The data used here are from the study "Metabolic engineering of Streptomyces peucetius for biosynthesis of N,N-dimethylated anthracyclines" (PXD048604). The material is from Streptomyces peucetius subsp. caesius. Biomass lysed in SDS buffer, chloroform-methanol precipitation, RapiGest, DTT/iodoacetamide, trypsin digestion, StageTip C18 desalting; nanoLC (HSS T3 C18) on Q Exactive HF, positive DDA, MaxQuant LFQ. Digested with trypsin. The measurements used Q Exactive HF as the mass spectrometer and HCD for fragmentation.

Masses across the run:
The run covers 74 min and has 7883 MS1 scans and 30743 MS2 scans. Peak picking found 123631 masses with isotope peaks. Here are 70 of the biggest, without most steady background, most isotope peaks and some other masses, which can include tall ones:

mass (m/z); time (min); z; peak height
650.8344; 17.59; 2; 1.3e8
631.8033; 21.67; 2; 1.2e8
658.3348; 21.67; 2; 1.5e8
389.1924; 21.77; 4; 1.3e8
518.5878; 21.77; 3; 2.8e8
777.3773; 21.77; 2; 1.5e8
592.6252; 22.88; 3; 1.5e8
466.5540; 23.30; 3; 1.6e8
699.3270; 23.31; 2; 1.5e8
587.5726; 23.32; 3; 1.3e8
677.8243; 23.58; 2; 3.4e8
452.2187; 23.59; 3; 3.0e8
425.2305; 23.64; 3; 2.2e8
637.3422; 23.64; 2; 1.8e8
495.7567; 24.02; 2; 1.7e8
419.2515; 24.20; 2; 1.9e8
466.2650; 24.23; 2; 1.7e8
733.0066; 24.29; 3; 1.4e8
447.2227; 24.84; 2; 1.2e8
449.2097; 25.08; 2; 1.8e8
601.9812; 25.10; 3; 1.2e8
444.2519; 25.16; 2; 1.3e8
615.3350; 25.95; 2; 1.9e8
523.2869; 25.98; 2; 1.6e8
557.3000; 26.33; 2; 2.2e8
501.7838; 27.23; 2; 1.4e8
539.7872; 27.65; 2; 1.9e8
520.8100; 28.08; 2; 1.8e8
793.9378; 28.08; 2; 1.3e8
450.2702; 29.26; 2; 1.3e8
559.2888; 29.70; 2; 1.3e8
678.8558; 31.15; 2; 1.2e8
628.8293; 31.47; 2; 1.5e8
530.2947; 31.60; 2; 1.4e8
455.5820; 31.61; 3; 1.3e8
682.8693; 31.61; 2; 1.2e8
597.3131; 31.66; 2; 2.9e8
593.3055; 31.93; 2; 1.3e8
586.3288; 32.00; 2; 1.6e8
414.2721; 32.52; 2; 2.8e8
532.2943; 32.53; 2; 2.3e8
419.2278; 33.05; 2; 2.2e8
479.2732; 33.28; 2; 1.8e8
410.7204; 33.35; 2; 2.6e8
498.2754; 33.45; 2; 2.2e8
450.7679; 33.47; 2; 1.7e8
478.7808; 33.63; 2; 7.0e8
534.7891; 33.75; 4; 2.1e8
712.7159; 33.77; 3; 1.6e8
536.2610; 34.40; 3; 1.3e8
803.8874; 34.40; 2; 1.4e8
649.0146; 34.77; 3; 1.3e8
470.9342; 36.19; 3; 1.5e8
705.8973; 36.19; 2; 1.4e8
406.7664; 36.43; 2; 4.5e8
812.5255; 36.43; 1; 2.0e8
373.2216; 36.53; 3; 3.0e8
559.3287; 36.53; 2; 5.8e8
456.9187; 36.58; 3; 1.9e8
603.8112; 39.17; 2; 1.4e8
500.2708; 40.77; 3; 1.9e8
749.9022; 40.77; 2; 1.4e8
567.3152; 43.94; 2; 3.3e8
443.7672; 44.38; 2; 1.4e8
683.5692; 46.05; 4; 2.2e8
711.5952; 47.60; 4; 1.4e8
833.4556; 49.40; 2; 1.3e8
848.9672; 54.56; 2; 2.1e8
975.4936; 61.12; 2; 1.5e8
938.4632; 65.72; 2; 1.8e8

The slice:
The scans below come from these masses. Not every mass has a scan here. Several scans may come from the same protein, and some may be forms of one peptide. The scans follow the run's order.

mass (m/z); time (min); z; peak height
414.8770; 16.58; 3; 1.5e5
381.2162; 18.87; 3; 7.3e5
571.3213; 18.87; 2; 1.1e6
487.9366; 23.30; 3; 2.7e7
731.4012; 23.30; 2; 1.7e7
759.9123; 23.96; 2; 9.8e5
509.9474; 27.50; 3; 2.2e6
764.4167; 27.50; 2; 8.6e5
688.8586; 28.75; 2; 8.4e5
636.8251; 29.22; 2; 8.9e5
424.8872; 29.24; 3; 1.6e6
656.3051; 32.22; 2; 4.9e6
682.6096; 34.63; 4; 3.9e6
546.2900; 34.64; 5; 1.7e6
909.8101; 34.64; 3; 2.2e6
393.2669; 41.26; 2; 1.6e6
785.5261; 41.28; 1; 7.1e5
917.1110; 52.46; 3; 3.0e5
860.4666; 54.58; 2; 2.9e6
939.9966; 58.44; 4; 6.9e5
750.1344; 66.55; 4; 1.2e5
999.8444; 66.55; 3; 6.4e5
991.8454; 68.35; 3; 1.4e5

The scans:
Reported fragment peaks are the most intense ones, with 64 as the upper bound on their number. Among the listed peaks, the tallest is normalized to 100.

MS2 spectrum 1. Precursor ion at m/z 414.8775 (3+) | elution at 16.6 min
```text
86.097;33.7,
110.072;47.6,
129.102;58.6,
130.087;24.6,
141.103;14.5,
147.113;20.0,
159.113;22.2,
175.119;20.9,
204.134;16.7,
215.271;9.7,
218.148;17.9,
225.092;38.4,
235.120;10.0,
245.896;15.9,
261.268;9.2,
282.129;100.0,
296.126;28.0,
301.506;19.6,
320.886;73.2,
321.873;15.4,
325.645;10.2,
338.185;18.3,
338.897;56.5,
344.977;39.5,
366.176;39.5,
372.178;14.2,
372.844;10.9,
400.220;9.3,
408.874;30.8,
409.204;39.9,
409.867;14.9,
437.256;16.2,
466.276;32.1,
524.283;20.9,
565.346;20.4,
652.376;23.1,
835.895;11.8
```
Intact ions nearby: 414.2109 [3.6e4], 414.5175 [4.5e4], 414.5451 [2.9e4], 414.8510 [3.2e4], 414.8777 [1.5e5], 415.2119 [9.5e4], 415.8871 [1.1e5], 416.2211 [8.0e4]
Likeliest peptide: unassigned

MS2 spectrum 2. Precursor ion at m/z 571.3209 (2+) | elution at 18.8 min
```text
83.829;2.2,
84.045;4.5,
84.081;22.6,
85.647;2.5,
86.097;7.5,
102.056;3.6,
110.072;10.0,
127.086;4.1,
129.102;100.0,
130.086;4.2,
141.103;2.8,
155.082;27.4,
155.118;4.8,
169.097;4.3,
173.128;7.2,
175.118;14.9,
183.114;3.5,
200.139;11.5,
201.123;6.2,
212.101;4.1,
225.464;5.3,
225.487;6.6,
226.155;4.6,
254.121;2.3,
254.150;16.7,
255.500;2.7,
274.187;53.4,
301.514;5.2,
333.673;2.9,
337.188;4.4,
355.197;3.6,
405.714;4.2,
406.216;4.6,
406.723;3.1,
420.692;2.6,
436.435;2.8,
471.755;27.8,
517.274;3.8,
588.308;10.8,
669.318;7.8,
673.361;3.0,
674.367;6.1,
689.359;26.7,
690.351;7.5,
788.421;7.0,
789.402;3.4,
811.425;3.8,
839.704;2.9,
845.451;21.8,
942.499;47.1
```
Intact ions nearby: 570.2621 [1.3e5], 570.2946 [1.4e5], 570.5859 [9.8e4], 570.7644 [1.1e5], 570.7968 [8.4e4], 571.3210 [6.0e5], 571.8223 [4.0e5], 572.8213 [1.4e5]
Likeliest peptide: AKPGVTAQDVR (99%)
Assignments: 274.187 y2+ | 942.499 y9+ | 471.755 y9++ | 155.082 int. PG | 689.359 y6+ | 84.081 imm K-NH3 | 845.451 y8+ | 254.150 int. PGV | 175.118 y1+ | 200.139 b2+ | 588.308 y5+ | 173.128 int. VT-CO | 788.421 y7+ | 201.123 int. VT | 226.155 int. KP | 84.045 imm Q-NH3 | 337.188 b4-NH3+ | 127.086 int. PG-CO | 517.274 y4+ | 355.197 int. PGVT | 183.114 b2-NH3+

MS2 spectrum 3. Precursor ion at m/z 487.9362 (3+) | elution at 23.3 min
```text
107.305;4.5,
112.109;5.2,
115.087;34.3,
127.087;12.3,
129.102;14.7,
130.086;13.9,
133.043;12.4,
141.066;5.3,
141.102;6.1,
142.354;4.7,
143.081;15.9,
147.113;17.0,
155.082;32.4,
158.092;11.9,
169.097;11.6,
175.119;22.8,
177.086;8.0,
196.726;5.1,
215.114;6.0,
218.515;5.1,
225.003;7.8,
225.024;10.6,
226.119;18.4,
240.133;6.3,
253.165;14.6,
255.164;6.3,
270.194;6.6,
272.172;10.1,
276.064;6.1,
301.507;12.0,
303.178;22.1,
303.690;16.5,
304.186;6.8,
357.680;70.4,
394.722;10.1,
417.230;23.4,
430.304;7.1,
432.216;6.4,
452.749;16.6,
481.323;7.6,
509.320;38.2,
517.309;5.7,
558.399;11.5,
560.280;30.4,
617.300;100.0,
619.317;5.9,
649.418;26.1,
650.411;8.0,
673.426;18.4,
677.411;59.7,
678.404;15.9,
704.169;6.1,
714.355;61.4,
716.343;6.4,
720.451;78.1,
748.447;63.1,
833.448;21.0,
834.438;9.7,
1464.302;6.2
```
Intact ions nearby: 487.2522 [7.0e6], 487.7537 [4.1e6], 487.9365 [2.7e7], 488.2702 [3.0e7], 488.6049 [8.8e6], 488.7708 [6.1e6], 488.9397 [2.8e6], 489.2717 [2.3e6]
Likeliest peptide: IRPAAPAAPGAGEAGR (99%)
Assignments: 617.300 y7+ | 720.451 a8+ | 357.680 y8++ | 748.447 b8+ | 714.355 y8+ | 677.411 b7+ | 509.320 b5+ | 115.087 int. AA-CO | 155.082 int. PG | 560.280 y6+ | 649.418 a7+ | 175.119 y1+ | 303.178 y3+ | 226.119 int. APG | 303.690 b6++ | 143.081 int. AA | 253.165 b2-NH3+ | 127.087 b2-NH3++ | 158.092 y1-NH3+ | 169.097 int. PA | 481.323 a5+ | 270.194 b2+ | 432.216 y4+ | 240.133 int. PAA | 255.164 b5++ | 141.102 int. PA-CO | 215.114 y2-NH3+

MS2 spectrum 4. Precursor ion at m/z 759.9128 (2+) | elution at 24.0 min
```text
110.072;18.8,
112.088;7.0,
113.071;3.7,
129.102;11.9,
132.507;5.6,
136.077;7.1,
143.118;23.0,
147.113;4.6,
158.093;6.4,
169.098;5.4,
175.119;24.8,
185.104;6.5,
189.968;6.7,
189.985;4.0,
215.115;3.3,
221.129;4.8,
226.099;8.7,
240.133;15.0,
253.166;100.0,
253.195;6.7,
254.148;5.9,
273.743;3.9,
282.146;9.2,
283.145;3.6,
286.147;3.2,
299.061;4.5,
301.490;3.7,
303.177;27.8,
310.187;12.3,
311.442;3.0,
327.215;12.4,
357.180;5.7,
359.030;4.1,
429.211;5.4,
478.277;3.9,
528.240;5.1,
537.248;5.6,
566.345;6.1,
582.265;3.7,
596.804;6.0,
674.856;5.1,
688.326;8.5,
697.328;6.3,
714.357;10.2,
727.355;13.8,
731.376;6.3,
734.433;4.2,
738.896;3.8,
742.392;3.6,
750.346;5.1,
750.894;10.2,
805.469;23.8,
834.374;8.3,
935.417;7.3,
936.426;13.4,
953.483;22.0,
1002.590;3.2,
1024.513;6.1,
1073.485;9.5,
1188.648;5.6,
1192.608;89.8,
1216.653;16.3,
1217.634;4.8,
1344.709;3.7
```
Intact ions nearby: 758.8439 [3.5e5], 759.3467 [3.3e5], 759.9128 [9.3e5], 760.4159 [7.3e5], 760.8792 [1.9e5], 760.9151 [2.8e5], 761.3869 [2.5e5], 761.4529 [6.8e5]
Against scan 3, this peptide measures about 57.02 Da heavier. The peaks in common include scan 3's y1+, y3+ and y8+. Shifted by that mass: that scan's b2+ to 327.215, b5+ to 566.345, b7+ to 734.433, b8+ to 805.469.
Likeliest peptide: (+57.02)-IRPAAPAAPGAGEAGR (80%)
Assignments: 1192.608 y14+ | 303.177 y3+ | 175.119 y1+ | 805.469 b8+ | 143.118 a1+ | 953.483 y11+ | 1216.653 b13+ | 240.133 int. PAA | 327.215 b2+ | 310.187 b2-NH3+ | 750.894 prec-H2O++ | 714.357 y8+ | 112.088 imm R-NH3 | 158.093 y1-NH3+ | 697.328 y8-NH3+ | 1024.513 y12+ | 566.345 b5+ | 596.804 y14++ | 1188.648 a13+ | 169.098 int. PA | 674.856 y15++ | 734.433 b7+ | 478.277 b4-NH3+ | 1344.709 b15+ | 215.115 y2-NH3+ | 286.147 y3-NH3+

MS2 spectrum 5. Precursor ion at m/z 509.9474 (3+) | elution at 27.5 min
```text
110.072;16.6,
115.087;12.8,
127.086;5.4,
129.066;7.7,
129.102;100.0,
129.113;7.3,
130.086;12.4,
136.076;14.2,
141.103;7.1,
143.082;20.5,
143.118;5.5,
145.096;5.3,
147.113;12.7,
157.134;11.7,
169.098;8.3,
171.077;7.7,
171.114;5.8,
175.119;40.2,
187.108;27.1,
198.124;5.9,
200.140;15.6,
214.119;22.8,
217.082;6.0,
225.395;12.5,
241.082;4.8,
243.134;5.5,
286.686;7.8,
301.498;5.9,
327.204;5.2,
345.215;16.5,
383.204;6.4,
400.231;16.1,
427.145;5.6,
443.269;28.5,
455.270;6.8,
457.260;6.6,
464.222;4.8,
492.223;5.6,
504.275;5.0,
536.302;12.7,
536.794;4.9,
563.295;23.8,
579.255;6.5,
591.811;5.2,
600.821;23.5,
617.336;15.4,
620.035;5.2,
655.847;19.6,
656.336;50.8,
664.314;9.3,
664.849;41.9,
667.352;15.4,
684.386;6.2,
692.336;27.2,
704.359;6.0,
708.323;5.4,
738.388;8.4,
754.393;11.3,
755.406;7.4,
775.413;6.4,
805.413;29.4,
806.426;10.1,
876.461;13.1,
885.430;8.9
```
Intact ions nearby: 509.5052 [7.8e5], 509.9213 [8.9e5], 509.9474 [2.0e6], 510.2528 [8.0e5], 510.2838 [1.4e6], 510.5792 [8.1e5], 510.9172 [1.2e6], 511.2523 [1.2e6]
Likeliest peptide: AKQEADIAEAVARR (90%)
Assignments: 656.336 y12-NH3++ | 664.849 y12++ | 175.119 y1+ | 443.269 y8++ | 600.821 y11++ | 655.847 y12-H2O++ | 200.140 b2+ | 536.302 y10++ | 738.388 b7-H2O+ | 286.686 y5++ | 129.113 imm R | 684.386 y6-NH3+ | 591.811 y11-H2O++ | 504.275 prec-NH3+++

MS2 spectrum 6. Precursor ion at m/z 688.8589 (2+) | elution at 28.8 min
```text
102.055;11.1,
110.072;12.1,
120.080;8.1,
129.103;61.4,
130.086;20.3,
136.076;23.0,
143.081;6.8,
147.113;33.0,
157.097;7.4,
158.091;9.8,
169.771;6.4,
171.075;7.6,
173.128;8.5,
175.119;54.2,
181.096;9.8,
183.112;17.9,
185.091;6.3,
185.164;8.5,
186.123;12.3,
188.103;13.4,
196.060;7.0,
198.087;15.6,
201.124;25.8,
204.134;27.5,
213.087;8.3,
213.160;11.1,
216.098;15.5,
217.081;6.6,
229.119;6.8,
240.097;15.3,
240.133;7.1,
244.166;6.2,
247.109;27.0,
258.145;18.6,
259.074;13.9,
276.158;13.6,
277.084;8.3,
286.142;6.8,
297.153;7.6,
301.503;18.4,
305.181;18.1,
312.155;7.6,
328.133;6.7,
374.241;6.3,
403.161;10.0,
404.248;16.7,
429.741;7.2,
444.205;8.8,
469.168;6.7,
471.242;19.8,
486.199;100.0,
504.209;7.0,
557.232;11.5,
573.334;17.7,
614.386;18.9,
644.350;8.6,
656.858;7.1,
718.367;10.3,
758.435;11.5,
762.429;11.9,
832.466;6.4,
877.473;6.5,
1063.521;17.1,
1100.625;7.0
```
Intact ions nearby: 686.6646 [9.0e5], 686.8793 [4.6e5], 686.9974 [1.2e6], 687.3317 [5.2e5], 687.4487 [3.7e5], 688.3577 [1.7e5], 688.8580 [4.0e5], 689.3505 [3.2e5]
Likeliest peptide: no confident match

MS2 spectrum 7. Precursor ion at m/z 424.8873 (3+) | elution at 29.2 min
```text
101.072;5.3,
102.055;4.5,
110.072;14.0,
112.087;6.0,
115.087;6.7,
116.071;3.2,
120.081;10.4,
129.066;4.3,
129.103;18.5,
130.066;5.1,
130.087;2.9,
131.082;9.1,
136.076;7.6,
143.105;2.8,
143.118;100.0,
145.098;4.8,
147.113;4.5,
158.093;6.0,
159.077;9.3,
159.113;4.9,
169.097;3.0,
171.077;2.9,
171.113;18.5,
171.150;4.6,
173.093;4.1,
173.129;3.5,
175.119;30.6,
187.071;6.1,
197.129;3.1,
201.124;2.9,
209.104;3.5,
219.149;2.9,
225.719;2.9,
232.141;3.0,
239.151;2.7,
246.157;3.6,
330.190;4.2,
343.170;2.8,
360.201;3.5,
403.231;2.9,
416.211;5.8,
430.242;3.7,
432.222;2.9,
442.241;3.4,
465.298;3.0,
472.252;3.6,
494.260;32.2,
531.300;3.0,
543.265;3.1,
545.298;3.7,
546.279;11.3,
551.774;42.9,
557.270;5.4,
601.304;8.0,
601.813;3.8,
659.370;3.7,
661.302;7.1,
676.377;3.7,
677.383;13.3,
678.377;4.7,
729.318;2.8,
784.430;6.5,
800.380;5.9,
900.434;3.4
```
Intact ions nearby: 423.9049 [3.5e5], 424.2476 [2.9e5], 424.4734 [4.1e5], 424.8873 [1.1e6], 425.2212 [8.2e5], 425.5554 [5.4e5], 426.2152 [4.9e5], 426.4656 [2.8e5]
Likeliest peptide: AVDAVRDWNAR (99%)
Assignments: 143.118 a2+ | 551.774 y9++ | 494.260 y8++ | 175.119 y1+ | 171.113 b2+ | 546.279 y4+ | 159.077 int. DA-CO | 601.304 y10++ | 661.302 y5+ | 187.071 int. DA | 112.087 imm R-NH3 | 158.093 y1-NH3+ | 800.380 y6-NH3+ | 246.157 y2+ | 360.201 y3+ | 442.241 int. DAVR | 543.265 y9-NH3++ | 343.170 y3-NH3+

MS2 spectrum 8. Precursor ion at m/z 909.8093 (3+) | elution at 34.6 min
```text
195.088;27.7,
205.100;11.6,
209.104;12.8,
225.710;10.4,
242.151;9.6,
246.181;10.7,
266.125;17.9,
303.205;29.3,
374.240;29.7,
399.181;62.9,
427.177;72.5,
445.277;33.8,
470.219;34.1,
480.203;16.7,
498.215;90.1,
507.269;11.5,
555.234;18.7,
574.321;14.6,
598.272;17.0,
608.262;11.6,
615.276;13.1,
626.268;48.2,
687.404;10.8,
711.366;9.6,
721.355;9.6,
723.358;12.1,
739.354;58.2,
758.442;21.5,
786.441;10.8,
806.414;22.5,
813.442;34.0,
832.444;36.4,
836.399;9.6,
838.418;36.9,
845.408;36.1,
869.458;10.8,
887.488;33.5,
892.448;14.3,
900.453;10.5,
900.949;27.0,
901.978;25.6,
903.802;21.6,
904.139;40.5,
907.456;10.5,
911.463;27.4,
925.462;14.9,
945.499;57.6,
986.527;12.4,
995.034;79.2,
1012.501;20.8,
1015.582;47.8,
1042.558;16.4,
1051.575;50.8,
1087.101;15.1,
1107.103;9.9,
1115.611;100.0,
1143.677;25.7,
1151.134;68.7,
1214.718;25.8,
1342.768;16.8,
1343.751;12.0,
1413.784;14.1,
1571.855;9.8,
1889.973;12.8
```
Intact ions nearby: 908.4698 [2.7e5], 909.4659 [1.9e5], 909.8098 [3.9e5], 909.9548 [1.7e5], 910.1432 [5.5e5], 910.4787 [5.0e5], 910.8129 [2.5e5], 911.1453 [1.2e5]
Likeliest peptide: TMGHAGAIVSGSSGTAQAKKEALEAAGVK (99%)
Assignments: 1115.611 y24++ | 498.215 b5+ | 995.034 y21++ | 427.177 b4+ | 1151.134 y25++ | 399.181 a4+ | 739.354 b8+ | 945.499 y20++ | 1051.575 y22++ | 626.268 b7+ | 1015.582 y10+ | 904.139 prec-NH3+++ | 838.418 b9+ | 832.444 y27+++ | 470.219 a5+ | 813.442 y26+++ | 445.277 y5+ | 887.488 y9+ | 374.240 y4+ | 303.205 y3+ | 195.088 int. GH | 1214.718 y12+ | 1143.677 y11+ | 901.978 y19++ | 903.802 prec-H2O+++ | 758.442 y8+ | 1012.501 b22-NH3++ | 555.234 b6+ | 266.125 int. GHA | 598.272 b14-H2O++ | 1342.768 y13+ | 480.203 b5-H2O+ | 1042.558 y22-H2O++ | 1087.101 y23++ | 925.462 b10+ | 574.321 y6+ | 1413.784 y14+ | 1889.973 y20+ | 209.104 int. HA | 986.527 y21-NH3++ | 205.100 a2+ | 608.262 b7-H2O+ | 687.404 y7+ | 786.441 y16++ | 869.458 y9-H2O+ | 246.181 y2+ | 907.456 b10-H2O+ | 1107.103 y24-NH3++ | 1571.855 y16+ | 242.151 int. GAI | 721.355 b8-H2O+ | 711.366 a8+

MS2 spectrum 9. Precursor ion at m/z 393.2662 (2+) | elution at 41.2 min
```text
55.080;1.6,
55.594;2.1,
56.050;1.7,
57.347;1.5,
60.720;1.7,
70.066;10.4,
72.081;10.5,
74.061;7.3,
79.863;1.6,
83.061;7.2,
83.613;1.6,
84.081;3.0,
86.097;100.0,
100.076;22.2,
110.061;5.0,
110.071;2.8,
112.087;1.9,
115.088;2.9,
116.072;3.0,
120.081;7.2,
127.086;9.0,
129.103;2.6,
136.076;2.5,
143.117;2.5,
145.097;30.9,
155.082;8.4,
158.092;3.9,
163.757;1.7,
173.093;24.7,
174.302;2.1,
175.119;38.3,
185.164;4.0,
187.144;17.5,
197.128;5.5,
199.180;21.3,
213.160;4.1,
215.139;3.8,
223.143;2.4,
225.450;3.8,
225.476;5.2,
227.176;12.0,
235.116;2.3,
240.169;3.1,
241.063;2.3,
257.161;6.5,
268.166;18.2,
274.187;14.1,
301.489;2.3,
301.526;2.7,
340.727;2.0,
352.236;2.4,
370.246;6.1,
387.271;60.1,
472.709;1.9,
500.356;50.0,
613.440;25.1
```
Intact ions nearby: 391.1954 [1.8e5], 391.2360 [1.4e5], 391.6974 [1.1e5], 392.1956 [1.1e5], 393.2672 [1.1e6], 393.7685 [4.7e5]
Likeliest peptide: ATLILVR (95%)
Assignments: 86.097 imm L/I | 387.271 y3+ | 500.356 y4+ | 175.119 y1+ | 145.097 a2+ | 613.440 y5+ | 173.093 b2+ | 199.180 int. LI-CO | 268.166 b3-H2O+ | 187.144 int. TL-CO | 274.187 y2+ | 227.176 int. LI | 72.081 imm V | 155.082 b2-H2O+ | 74.061 imm T | 257.161 y2-NH3+ | 370.246 y3-NH3+ | 197.128 int. TL-H2O | 213.160 int. LV | 185.164 int. LV-CO | 158.092 y1-NH3+ | 215.139 int. TL | 112.087 imm R-NH3

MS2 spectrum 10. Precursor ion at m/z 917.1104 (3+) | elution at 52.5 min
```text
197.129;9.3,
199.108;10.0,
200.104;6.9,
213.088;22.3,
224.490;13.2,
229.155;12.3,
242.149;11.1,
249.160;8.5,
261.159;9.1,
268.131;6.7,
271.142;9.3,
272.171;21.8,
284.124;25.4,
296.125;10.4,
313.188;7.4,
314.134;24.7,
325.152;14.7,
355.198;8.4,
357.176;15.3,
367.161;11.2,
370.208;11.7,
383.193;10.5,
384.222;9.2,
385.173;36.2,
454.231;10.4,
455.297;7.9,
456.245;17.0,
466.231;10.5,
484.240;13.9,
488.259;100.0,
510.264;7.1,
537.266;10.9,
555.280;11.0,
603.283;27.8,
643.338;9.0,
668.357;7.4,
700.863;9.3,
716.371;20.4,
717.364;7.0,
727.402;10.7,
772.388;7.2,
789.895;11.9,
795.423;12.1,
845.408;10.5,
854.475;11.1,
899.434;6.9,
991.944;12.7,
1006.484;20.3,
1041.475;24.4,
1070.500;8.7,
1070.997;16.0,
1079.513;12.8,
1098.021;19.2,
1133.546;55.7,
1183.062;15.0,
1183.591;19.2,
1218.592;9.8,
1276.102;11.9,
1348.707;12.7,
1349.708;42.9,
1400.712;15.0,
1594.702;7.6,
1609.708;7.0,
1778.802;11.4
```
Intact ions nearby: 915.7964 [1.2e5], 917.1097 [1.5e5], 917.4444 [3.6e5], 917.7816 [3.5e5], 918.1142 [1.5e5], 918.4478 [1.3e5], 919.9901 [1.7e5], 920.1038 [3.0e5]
Likeliest peptide: TPDAVALVC(+57.02)EDRELTYAELN(+0.98)GAANR (99%)
Assignments: 488.259 y5+ | 1133.546 y20++ | 385.173 b4+ | 603.283 y6+ | 284.124 int. PDA | 314.134 b3+ | 1041.475 y18++ | 213.088 int. PD | 716.371 y7+ | 1098.021 y19++ | 456.245 a5+ | 357.176 a4+ | 1183.062 y21++ | 484.240 b5+ | 1079.513 y10+ | 991.944 y17++ | 1276.102 y23++ | 789.895 y14++ | 367.161 b4-H2O+ | 242.149 int. AVA | 555.280 b6+ | 537.266 b6-H2O+ | 383.193 int. PDAV | 466.231 b5-H2O+ | 845.408 y8+ | 454.231 int. PDAVA | 296.125 b3-H2O+ | 199.108 b2+ | 1218.592 y22++ | 668.357 b7+ | 899.434 y9-NH3+ | 200.104 int. GAA

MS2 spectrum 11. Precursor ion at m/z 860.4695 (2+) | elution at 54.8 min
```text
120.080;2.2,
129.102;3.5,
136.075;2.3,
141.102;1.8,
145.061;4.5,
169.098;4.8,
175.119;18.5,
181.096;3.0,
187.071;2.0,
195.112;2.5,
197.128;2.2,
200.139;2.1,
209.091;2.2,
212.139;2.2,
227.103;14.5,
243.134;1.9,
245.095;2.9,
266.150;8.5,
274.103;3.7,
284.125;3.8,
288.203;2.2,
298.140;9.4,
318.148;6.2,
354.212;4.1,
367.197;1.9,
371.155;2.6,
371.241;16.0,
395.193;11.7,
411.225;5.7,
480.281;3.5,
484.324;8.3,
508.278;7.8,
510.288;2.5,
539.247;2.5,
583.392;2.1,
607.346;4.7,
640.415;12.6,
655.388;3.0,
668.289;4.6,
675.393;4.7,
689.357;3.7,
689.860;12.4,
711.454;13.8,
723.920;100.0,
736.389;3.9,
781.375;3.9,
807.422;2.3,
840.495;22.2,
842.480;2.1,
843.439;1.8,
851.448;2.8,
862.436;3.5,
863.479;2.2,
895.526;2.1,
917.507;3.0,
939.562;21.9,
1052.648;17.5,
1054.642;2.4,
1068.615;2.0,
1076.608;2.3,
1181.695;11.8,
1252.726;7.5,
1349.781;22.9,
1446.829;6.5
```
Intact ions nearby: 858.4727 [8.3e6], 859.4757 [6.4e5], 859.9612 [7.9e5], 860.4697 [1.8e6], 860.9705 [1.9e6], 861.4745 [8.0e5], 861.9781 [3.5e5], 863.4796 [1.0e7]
Likeliest peptide: SGEPPAELVEAGVLPVR (99%)
Assignments: 723.920 y14++ | 1349.781 y13+ | 840.495 y8+ | 939.562 y9+ | 175.119 y1+ | 1052.648 y10+ | 371.241 y3+ | 227.103 int. EP | 711.454 y7+ | 640.415 y6+ | 1181.695 y11+ | 395.193 int. EPPA | 298.140 int. PAE | 266.150 int. PPA | 484.324 y4+ | 508.278 int. PPAEL | 1252.726 y12+ | 1446.829 y14+ | 411.225 int. PAEL | 169.098 int. PA | 675.393 y13++ | 607.346 int. PPAELV | 668.289 b7+ | 145.061 b2+ | 354.212 y3-NH3+ | 781.375 b8+ | 284.125 int. GEP | 274.103 b3+ | 862.436 b9-H2O+ | 371.155 b4+ | 195.112 int. PP | 539.247 b6+ | 209.091 int. EP-H2O | 197.128 int. PV | 583.392 y5+ | 187.071 int. GE | 243.134 int. EL | 141.102 int. PA-CO

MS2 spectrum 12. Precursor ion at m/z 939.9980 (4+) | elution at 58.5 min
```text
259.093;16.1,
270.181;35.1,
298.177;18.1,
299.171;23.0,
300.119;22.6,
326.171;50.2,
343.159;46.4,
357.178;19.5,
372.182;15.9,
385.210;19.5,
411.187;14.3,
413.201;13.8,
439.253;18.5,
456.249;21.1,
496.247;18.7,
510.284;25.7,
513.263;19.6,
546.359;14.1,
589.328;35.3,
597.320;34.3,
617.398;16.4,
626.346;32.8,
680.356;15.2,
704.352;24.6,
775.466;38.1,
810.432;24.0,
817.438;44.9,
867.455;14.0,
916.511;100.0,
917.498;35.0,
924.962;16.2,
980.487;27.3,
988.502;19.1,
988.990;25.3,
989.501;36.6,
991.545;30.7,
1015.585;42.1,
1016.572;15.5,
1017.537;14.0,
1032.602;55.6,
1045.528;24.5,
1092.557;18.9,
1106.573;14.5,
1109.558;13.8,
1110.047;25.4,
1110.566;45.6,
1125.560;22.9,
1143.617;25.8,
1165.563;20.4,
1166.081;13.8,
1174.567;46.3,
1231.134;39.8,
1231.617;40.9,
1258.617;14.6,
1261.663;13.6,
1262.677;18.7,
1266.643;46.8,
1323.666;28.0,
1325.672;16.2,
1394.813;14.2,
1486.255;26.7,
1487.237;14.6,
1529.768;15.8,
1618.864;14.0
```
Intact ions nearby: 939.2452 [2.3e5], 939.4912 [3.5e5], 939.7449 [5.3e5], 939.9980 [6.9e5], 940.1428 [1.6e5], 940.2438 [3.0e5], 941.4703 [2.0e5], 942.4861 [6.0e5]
Likeliest peptide: AVVENLASPDILALEEIQDDTGAKNDGTVSAAGTLKK isolated at M+3 (90%)
Assignments: 1032.602 y11+ | 326.171 int. PDI | 1266.643 y25++ | 343.159 int. VEN | 1174.567 y23++ | 1110.566 b11+ isotope | 1015.585 y11-NH3+ | 1231.134 y24++ | 775.466 y8+ | 270.181 b3+ | 626.346 b6+ | 980.487 y20-NH3++ | 1110.047 y22++ | 988.990 y20++ | 1045.528 y21++ | 299.171 int. NLA | 300.119 int. SPD | 1165.563 y23-H2O++ | 513.263 b5+ | 1092.557 b11-NH3+ | 496.247 b5-NH3+ | 1262.677 y13+ isotope | 439.253 int. PDIL | 617.398 y6+ | 924.962 y19++ | 680.356 b7-NH3+ | 546.359 y5+ | 1618.864 y17+ | 867.455 y18++ | 1109.558 b11+ | 413.201 int. SPDI | 1166.081 y23-NH3++ | 1261.663 y13+

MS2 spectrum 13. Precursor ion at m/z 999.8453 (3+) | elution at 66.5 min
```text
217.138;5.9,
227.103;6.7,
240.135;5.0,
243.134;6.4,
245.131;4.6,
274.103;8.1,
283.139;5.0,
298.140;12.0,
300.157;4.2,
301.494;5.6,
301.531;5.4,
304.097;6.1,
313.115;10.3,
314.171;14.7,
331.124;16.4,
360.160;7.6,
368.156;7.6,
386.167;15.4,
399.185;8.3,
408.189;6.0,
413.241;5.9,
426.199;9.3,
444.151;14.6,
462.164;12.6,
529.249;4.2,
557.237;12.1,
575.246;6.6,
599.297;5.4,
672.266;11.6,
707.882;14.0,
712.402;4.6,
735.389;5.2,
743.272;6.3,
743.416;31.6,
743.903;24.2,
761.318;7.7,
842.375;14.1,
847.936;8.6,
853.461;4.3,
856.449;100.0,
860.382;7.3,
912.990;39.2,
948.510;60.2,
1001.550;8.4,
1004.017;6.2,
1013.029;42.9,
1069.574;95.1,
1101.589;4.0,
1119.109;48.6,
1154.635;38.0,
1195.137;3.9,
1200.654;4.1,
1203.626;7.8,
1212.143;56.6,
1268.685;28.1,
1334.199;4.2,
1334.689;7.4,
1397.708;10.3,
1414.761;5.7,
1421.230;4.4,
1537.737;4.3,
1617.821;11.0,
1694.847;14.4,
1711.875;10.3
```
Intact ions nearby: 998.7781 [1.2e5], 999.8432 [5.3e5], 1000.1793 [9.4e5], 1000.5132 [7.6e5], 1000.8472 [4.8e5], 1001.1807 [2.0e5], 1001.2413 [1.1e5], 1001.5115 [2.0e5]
Likeliest peptide: GTGDMLDAVLEALPEAPAQTFGTAVGGPRR (90%)
Assignments: 856.449 y17++ | 1069.574 y21++ | 948.510 y19++ | 1212.143 y24++ | 1119.109 y22++ | 1013.029 y20++ | 912.990 y18++ | 1154.635 y23++ | 1268.685 y25++ | 331.124 b4+ | 314.171 int. LEA | 444.151 b5-H2O+ | 1694.847 y17-NH3+ | 842.375 b9-H2O+ | 707.882 y14++ | 462.164 b5+ | 557.237 b6-H2O+ | 298.140 int. PEA | 672.266 b7-H2O+ | 313.115 b4-H2O+ | 1711.875 y17+ | 847.936 y17-NH3++ | 274.103 int. TGD | 1203.626 y24-NH3++ | 761.318 b8+ | 360.160 int. DML | 860.382 b9+ | 227.103 int. PE | 575.246 b6+ | 243.134 int. LE | 1004.017 y20-H2O++ | 304.097 int. GDM | 413.241 int. AVLE | 217.138 int. ML-CO | 1414.761 y14+ | 240.135 int. APA | 245.131 int. ML | 853.461 y9-NH3+ | 300.157 int. LDA | 1334.199 y26++ | 1101.589 y11-NH3+

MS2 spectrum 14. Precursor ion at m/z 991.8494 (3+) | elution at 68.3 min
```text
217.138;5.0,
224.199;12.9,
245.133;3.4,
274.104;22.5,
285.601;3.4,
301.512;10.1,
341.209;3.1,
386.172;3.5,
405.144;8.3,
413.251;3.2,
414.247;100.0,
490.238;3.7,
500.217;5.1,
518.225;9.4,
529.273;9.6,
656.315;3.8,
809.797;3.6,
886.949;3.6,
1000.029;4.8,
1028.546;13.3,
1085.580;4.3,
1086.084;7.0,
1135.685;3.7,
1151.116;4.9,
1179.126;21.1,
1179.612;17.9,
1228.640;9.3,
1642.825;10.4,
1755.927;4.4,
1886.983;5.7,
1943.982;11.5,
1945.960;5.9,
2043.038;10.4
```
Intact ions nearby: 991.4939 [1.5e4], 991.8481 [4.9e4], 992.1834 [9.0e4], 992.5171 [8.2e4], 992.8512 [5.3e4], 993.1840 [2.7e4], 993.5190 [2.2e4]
Likeliest peptide: SADMLVGMLGILEAGGAYLPLRTDDPAAR (90%)
Assignments: 414.247 y4+ | 274.104 b3+ | 1179.126 y23++ | 1028.546 y20++ | 529.273 y5+ | 518.225 b5+ | 1228.640 y24++ | 405.144 b4+ | 500.217 b5-H2O+ | 217.138 int. ML-CO | 1000.029 y19++ | 656.315 b7-H2O+ | 886.949 y17++ | 245.133 int. ML

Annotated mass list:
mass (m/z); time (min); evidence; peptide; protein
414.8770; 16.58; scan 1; unassigned; -
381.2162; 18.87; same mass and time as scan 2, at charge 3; AKPGVTAQDVR; -
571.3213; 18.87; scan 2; AKPGVTAQDVR; -
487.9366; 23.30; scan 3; IRPAAPAAPGAGEAGR; -
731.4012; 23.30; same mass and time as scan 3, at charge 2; IRPAAPAAPGAGEAGR; -
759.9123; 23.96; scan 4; (+57.02)-IRPAAPAAPGAGEAGR (uncertain); -
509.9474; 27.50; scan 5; AKQEADIAEAVARR; -
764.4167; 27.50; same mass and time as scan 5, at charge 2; AKQEADIAEAVARR; -
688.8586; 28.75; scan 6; unassigned; -
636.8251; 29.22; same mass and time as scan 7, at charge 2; AVDAVRDWNAR; MSMEG_4193 family putative phosphomutase (A0ABY6I2N2)
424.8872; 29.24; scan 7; AVDAVRDWNAR; MSMEG_4193 family putative phosphomutase (A0ABY6I2N2)
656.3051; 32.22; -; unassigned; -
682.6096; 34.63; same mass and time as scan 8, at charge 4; TMGHAGAIVSGSSGTAQAKKEALEAAGVK; -
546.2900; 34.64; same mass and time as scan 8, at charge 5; TMGHAGAIVSGSSGTAQAKKEALEAAGVK; -
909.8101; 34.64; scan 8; TMGHAGAIVSGSSGTAQAKKEALEAAGVK; -
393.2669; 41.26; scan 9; ATLILVR; MSMEG_4193 family putative phosphomutase (A0ABY6I2N2)
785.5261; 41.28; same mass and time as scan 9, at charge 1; ATLILVR; MSMEG_4193 family putative phosphomutase (A0ABY6I2N2)
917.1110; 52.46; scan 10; TPDAVALVC(+57.02)EDRELTYAELN(+0.98)GAANR; -
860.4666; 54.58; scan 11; SGEPPAELVEAGVLPVR; -
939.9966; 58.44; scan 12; AVVENLASPDILALEEIQDDTGAKNDGTVSAAGTLKK isolated at M+3; -
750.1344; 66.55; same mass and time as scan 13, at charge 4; GTGDMLDAVLEALPEAPAQTFGTAVGGPRR; -
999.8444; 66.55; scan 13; GTGDMLDAVLEALPEAPAQTFGTAVGGPRR; -
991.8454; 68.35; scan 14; SADMLVGMLGILEAGGAYLPLRTDDPAAR; -

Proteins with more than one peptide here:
- Scans 7 and 9: 2 peptides of MSMEG_4193 family putative phosphomutase (OGH68_07005, A0ABY6I2N2). These scans cover residues 2-8 and 129-139 of its 233 residues.